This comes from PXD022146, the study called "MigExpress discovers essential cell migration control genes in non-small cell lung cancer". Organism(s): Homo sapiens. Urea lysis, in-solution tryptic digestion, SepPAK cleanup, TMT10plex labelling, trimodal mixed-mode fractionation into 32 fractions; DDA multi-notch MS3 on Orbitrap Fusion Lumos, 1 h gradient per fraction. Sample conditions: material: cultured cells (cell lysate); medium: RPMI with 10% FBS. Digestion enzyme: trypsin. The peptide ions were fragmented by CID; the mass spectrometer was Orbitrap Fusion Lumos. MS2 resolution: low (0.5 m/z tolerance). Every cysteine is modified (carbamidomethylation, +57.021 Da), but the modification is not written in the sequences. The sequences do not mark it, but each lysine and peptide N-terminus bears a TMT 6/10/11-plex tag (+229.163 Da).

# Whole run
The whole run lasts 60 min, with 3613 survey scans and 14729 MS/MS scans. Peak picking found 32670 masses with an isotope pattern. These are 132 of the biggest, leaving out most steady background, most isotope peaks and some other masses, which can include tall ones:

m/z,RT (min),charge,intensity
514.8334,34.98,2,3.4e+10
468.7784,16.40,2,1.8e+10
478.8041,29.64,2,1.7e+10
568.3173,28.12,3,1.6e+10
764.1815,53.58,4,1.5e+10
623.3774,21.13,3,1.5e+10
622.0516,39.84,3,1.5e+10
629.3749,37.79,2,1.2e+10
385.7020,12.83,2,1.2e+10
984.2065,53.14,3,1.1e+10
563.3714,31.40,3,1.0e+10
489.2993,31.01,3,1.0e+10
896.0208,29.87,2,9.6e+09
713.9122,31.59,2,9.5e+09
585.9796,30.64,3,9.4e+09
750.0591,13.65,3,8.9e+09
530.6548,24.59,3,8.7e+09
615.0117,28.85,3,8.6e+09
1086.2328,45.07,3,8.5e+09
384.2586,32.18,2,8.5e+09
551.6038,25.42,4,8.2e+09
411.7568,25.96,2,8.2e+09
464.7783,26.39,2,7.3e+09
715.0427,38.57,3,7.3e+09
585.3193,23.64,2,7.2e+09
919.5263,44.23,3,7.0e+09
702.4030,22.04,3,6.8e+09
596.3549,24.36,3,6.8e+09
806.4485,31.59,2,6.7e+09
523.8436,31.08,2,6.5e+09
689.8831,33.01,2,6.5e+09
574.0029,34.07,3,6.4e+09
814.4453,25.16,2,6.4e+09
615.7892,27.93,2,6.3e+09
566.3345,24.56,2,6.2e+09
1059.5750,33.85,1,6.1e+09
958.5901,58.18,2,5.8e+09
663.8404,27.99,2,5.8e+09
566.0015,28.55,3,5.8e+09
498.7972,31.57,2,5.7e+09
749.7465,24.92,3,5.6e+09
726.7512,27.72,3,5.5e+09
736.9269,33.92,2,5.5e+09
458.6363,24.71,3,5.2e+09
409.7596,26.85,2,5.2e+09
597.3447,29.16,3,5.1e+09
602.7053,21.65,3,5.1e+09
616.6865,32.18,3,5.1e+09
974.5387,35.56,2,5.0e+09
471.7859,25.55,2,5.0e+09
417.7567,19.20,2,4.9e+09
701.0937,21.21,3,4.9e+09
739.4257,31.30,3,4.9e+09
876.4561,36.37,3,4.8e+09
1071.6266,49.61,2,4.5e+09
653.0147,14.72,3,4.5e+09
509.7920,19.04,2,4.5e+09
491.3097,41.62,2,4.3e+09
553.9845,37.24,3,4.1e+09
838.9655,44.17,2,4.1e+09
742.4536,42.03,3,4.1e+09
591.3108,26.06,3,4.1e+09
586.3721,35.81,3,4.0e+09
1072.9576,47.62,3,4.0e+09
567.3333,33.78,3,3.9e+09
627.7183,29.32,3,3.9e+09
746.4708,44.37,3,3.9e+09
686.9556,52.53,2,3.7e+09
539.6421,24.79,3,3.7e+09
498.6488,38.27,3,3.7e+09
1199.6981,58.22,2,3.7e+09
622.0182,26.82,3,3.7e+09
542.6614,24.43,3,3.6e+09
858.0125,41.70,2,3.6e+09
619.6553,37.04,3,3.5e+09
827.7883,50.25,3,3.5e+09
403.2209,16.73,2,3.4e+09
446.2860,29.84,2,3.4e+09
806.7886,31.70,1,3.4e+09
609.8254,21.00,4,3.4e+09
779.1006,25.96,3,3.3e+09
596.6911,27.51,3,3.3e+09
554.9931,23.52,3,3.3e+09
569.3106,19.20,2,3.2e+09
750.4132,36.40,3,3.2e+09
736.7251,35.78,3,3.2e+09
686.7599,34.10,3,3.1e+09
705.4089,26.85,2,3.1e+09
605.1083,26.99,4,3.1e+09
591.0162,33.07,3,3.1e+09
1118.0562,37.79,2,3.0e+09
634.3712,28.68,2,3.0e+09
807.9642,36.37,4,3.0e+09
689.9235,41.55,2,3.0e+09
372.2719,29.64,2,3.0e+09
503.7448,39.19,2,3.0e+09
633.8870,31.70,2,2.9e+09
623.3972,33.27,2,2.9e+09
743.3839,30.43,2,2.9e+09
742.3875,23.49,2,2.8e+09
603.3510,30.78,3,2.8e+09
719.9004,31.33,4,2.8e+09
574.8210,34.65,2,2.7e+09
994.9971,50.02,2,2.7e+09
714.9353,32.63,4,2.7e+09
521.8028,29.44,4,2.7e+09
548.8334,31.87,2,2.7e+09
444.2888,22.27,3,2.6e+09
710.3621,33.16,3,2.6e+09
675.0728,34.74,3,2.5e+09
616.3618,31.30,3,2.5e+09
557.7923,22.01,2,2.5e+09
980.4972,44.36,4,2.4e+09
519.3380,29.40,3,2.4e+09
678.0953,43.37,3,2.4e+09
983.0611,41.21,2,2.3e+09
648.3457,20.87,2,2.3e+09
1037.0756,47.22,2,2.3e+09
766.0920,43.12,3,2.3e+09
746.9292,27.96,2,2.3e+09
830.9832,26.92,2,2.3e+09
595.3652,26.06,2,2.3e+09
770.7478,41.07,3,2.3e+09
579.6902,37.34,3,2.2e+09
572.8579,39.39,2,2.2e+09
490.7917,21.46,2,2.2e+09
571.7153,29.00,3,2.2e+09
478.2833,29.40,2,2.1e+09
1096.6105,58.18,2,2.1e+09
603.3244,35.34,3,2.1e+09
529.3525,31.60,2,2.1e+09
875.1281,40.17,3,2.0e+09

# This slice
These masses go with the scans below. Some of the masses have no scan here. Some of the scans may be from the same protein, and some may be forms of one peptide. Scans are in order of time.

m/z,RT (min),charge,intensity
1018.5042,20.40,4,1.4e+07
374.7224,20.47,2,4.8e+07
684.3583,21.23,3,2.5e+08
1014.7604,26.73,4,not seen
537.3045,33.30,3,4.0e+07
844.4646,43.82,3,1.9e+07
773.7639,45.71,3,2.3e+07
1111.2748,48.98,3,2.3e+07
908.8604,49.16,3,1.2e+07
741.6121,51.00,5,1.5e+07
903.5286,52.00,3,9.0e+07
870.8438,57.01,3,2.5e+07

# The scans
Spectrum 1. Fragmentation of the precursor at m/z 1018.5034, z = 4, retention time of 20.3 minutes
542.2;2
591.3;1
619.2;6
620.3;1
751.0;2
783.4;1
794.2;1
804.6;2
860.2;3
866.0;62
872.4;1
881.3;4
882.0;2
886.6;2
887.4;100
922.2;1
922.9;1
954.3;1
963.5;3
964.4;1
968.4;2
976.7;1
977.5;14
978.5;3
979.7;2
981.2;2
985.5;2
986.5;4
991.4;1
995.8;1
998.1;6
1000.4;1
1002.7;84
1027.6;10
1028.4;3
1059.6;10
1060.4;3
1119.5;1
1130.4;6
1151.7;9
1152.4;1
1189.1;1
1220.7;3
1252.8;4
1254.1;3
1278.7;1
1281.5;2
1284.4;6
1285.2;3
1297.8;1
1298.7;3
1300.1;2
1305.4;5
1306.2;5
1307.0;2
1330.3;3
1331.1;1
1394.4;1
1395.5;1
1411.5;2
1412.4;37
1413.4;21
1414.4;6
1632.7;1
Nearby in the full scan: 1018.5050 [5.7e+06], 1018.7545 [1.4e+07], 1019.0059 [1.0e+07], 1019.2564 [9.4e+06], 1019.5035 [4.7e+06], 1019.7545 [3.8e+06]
Interpreted peaks: y18++ (1059.6), y21++ (1330.3), y21+++ (887.4), y28+++ (1151.7), b4 (619.2), b11 (1412.4), b14++ (977.5), b20++ (1254.1), b4 isotope (620.3), b11 isotope (1413.4)
Match: SSSQPSSCCSDPSKPGGNVEGATQSLAEQM(ox)RK, probability 90%

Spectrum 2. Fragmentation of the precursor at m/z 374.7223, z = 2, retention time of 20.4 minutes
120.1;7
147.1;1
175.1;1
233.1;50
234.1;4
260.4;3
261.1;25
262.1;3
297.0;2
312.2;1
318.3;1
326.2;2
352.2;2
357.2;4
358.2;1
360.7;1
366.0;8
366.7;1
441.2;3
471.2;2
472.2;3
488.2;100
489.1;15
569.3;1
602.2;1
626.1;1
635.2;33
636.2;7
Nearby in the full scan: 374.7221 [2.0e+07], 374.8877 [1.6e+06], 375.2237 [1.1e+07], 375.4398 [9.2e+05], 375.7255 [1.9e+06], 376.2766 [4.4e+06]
Interpreted peaks: none made
Match: not identified

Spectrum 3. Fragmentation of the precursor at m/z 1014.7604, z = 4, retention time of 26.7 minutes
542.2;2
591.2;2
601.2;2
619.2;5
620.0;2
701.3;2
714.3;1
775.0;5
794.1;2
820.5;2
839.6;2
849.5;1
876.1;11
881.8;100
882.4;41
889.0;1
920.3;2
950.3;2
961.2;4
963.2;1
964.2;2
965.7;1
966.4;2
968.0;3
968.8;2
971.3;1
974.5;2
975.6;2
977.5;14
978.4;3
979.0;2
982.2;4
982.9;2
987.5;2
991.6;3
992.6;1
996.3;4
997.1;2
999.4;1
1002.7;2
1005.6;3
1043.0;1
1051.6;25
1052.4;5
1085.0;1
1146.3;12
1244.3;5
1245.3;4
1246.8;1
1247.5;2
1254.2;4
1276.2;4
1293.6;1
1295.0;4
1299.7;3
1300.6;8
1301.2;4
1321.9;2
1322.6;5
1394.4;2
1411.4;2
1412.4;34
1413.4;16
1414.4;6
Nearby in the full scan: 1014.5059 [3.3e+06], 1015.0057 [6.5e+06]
Interpreted peaks: y6 (991.6), y12++ (775.0), y18++ (1051.6), y21+++ (881.8), y28+++ (1146.3), b4 (619.2), b11 (1412.4), b14++ (977.5), b20++ (1254.2), y21-H2O+++ or y21-NH3+++ (876.1), b4 isotope (620.0), y6 isotope (992.6), b11 isotope (1413.4)
Match: SSSQPSSCCSDPSKPGGNVEGATQSLAEQMRK with an M+1 precursor, probability 90%

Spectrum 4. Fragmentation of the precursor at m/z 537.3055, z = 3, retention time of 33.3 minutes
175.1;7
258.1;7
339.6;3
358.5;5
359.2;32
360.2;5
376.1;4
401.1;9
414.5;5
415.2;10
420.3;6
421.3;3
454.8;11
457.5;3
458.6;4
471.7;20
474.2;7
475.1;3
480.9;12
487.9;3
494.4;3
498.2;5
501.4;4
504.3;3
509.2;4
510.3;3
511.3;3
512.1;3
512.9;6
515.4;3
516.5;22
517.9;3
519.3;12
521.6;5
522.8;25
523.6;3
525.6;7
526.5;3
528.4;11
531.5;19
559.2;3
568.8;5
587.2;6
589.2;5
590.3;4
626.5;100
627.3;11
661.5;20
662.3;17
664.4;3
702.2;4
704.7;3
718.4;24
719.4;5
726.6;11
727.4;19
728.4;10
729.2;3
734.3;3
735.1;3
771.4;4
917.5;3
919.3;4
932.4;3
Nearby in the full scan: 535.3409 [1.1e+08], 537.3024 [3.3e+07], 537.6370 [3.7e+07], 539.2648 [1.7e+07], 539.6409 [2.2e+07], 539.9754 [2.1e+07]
Interpreted peaks: y1 (175.1), y4 (474.2), y5 (587.2), y6 (734.3), y8 (932.4), b3++ (339.6), b7++ (568.8), b10++ (718.4), b2-NH3 (498.2), y3 or b1 (359.2), y10++ or b8++ (626.5), p-H2O+++ (531.5), y4 isotope (475.1)
Match: ERYPTFIDALR, probability 99%

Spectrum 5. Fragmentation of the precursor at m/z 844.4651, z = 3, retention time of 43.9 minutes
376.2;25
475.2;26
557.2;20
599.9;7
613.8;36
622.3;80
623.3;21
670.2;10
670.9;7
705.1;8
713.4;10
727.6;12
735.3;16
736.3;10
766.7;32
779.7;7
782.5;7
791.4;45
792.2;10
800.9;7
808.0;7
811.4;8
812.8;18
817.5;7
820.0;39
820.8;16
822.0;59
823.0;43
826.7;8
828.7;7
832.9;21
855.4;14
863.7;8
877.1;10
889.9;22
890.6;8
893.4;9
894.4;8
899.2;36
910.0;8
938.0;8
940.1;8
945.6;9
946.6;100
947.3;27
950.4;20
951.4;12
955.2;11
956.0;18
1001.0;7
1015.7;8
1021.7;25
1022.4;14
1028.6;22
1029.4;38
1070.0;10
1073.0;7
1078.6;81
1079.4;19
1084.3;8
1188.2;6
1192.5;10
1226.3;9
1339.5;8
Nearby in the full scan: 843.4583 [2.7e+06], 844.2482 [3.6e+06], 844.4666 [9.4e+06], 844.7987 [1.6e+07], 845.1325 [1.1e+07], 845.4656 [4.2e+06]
Interpreted peaks: y1 (376.2), y2 (475.2), y3 (622.3), y4 (735.3), y6 (893.4), y7 (950.4), y8 (1078.6), y9 (1192.5), b8++ (557.2), b9++ (613.8), b10 (1339.5), b10++ (670.2), b11++ (727.6), b12++ (791.4), b13++ (820.0), b14++ (855.4), b15++ (899.2), b16++ (956.0), b17++ (1029.4), y13-H2O++ (800.9), b12-H2O++ (782.5), b15-H2O++ (889.9), b16-H2O++ (946.6), y3 isotope (623.3), y7 isotope (951.4), y8 isotope (1079.4)
Match: GHTECVEALINQGASIFVK, probability 99%

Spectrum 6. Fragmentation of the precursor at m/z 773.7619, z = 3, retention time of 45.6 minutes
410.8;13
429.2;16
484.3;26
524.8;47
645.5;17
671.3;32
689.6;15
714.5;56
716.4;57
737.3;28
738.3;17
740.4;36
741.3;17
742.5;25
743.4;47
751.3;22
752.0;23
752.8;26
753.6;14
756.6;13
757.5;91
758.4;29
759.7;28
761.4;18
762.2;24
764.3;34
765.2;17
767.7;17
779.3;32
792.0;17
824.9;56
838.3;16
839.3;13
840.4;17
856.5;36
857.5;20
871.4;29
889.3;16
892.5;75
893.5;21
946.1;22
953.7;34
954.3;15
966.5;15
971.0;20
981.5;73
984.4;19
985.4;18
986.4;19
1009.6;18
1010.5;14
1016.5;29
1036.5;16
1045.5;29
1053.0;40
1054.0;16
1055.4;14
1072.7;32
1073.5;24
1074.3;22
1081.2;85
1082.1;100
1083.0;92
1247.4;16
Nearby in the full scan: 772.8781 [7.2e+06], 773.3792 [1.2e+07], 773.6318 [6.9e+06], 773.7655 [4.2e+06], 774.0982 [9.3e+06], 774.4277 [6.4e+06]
Interpreted peaks: y6 (779.3), y7 (892.5), y8++ (524.8), y14++ (824.9), y15++ (889.3), y16++ (946.1), y17++ (981.5), b2 (429.2), b4 (671.3), b6 (871.4), b11++ (714.5), b16++ (1016.5), b5-H2O (740.4), b7-H2O (966.5), p-H2O+++ (767.7), y7 isotope (893.5)
Match: QALESILASERLPFSCLR, probability 99%

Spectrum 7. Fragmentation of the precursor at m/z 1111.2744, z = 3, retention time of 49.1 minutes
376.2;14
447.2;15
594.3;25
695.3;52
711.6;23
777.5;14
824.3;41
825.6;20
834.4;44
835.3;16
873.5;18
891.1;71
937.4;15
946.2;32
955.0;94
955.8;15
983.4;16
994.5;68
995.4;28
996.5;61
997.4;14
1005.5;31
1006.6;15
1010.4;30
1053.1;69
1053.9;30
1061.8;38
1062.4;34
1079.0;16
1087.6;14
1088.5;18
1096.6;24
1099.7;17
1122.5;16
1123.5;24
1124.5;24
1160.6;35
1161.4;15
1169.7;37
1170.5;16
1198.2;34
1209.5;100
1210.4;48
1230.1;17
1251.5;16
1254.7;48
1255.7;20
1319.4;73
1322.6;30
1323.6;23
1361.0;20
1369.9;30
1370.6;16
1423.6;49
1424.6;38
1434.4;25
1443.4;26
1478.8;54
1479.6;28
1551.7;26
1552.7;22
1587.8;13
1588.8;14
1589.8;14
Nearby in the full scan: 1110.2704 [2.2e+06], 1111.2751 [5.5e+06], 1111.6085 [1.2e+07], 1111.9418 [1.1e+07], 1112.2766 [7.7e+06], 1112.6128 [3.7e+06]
Interpreted peaks: y1 (376.2), y2 (447.2), y3 (594.3), y4 (695.3), y5 (824.3), y6 (937.4), y7 (994.5), y8 (1122.5), y9 (1209.5), y10 (1322.6), y11 (1423.6), y12 (1551.7), y20++ (1230.1), b6 (873.5), b7 (1010.4), b8 (1123.5), b9 (1251.5), b11++ (711.6), b12++ (777.5), b13++ (834.4), b14++ (891.1), b15++ (955.0), b16++ (1005.5), b17++ (1061.8), b19++ (1169.7), b20++ (1198.2), b21++ (1254.7), b22++ (1319.4), b23++ (1369.9), b24++ (1443.4), b25++ (1478.8), b16-H2O++ (996.5), b17-H2O++ (1053.1), b19-H2O++ (1160.6), b18-H2O++ or y18-NH3++ (1096.6), y7 isotope (995.4), y9 isotope (1210.4), y10 isotope (1323.6), y11 isotope (1424.6), y12 isotope (1552.7)
Match: LGVTCIHIQNGMNLQTLSQGLETFAK, probability 99%

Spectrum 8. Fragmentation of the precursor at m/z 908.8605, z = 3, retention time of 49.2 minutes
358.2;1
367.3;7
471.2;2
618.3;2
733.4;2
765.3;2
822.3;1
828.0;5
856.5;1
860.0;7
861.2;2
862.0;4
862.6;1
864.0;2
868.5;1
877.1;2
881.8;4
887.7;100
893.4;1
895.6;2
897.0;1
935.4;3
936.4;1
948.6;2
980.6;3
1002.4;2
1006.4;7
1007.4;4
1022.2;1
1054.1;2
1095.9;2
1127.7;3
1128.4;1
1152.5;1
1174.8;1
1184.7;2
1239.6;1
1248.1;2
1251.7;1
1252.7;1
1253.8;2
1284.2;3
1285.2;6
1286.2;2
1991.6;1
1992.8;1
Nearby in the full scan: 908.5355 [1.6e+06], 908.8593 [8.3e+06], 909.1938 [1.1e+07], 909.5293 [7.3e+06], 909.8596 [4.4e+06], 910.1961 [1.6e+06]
Interpreted peaks: y2 (733.4), y2++ (367.3), y11++ (860.0), y14++ (980.6), y15++ (1054.1), y16++ (1127.7), b2 (471.2), b3 (618.3), b4 (765.3), b6 (935.4), b7 (1006.4), b6 isotope (936.4), b7 isotope (1007.4)
Match: QIFFGLAPGWVVNM(ox)ADKK, probability 98%

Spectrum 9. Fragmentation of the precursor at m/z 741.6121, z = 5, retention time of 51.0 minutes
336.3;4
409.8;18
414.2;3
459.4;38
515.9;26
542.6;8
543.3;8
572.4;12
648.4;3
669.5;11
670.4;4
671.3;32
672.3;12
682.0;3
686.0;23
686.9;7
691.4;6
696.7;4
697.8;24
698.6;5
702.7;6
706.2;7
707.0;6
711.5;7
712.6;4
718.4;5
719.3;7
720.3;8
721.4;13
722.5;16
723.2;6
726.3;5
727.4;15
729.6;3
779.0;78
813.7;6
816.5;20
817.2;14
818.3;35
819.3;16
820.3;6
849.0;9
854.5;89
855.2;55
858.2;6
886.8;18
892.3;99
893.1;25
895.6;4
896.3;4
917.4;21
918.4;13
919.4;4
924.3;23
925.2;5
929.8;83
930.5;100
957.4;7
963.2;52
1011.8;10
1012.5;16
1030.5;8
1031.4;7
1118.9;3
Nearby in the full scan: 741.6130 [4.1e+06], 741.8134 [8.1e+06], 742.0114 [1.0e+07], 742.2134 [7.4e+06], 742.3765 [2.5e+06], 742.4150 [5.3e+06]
Interpreted peaks: y6 (719.3), y18+++ (779.0), y20+++ (854.5), y21+++ (892.3), y22+++ (929.8), y24+++ (1011.8), b2 (414.2), b3 (543.3), b4 (671.3), b5 (818.3), b5++ (409.8), b6 (917.4), b6++ (459.4), b7 (1030.5), b7++ (515.9), b8++ (572.4), b7-H2O (1012.5), y19+++ or y7-H2O (816.5), b12++ or y7-NH3 (817.2), y23+++ or y15-H2O++ (963.2), b4 isotope (672.3), b5 isotope (819.3), b6 isotope (918.4), b7 isotope (1031.4)
Match: LAEQFVLLNLVYETTDKHLSPDGQYVPR, probability 98%

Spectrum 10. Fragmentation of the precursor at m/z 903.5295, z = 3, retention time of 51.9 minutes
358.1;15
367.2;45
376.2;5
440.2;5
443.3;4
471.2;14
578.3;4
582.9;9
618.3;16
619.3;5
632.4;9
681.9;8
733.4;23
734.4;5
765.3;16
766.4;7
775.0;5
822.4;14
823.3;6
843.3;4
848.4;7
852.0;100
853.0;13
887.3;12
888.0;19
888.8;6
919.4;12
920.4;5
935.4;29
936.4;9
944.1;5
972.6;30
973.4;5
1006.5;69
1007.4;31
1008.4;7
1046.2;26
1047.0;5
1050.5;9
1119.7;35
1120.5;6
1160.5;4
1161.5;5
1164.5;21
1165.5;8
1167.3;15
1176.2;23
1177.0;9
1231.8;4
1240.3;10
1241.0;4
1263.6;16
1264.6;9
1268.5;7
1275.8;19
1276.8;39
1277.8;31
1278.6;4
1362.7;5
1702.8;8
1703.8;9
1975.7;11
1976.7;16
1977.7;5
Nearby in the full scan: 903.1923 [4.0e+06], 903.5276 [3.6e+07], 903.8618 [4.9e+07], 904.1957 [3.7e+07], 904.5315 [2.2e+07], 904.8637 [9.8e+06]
Relative to scan 8, the neutral mass is about 15.99 Da lighter. Shared peaks include that scan's b2, b3, b4, b7, y2 and y2++. Moved by the same mass, divided by the ion's charge: that scan's y11++ to 852.0, y14++ to 972.6, y15++ to 1046.2, y16++ to 1119.7.
Interpreted peaks: y1 (376.2), y2 (733.4), y2++ (367.2), y3 (848.4), y4 (919.4), y5 (1050.5), y6 (1164.5), y6++ (582.9), y7 (1263.6), y7++ (632.4), y8 (1362.7), y8++ (681.9), y9++ (775.0), y11 (1702.8), y11++ (852.0), y12++ (888.0), y13++ (944.1), y14++ (972.6), y15++ (1046.2), y16++ (1119.7), y17++ (1176.2), b1 (358.1), b2 (471.2), b3 (618.3), b4 (765.3), b5 (822.4), b7 (1006.5), b9 (1160.5), a2 (443.3), b17++ or y17-H2O++ (1167.3), b3 isotope (619.3), y2 isotope (734.4), b4 isotope (766.4), b5 isotope (823.3), y4 isotope (920.4), b7 isotope (1007.4), y6 isotope (1165.5), y7 isotope (1264.6), y11 isotope (1703.8)
Match: QIFFGLAPGWVVNMADKK, probability 99%

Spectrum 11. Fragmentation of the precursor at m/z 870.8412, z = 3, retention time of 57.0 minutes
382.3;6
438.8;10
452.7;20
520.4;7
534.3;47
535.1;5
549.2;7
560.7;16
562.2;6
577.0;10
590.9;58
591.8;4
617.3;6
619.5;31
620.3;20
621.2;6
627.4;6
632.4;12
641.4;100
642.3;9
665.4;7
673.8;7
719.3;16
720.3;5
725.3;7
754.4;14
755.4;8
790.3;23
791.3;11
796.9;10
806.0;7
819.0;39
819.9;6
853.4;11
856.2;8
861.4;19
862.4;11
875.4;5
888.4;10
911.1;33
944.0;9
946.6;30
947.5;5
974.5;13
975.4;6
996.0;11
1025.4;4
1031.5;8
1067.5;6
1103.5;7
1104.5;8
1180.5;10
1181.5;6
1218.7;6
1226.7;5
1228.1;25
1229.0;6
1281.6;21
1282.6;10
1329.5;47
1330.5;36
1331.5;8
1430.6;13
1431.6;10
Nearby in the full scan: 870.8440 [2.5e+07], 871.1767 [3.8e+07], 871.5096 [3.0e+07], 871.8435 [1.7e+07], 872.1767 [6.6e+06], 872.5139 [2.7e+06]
Interpreted peaks: y4 (549.2), y5 (620.3), y6 (719.3), y7 (790.3), y8 (861.4), y9 (974.5), y10 (1103.5), y12 (1329.5), y12++ (665.4), y13 (1430.6), b4++ (452.7), b5 (1067.5), b5++ (534.3), b6 (1180.5), b6++ (590.9), b7 (1281.6), b7++ (641.4), b9++ (754.4), b10++ (819.0), b11++ (875.4), b12++ (911.1), b13++ (946.6), b14++ (996.0), b15++ (1031.5), b18++ (1218.7), b2-NH3 (627.4), y5 isotope (621.2), y6 isotope (720.3), y7 isotope (791.3), y8 isotope (862.4), y9 isotope (975.4), b6 isotope (1181.5), b7 isotope (1282.6), y12 isotope (1330.5), y13 isotope (1431.6)
Match: GKFIYITPEELAAVANFIR, probability 99%

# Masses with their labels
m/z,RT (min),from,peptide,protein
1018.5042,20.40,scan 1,SSSQPSSCCSDPSKPGGNVEGATQSLAEQM(ox)RK,SQSTM1
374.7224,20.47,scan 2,unassigned,-
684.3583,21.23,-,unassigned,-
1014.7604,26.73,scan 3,SSSQPSSCCSDPSKPGGNVEGATQSLAEQMRK with an M+1 precursor,SQSTM1
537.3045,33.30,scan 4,ERYPTFIDALR,PES1
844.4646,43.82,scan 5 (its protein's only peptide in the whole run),GHTECVEALINQGASIFVK,ANKRD44 (rests on one peptide)
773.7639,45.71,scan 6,QALESILASERLPFSCLR,RAB3GAP2
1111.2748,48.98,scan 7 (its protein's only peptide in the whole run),LGVTCIHIQNGMNLQTLSQGLETFAK,MDP1 (rests on one peptide)
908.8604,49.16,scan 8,QIFFGLAPGWVVNM(ox)ADKK,MRPL15
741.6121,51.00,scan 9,LAEQFVLLNLVYETTDKHLSPDGQYVPR,AGR2
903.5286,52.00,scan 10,QIFFGLAPGWVVNMADKK,MRPL15
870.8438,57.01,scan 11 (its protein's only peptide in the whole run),GKFIYITPEELAAVANFIR,DDRGK1 (rests on one peptide)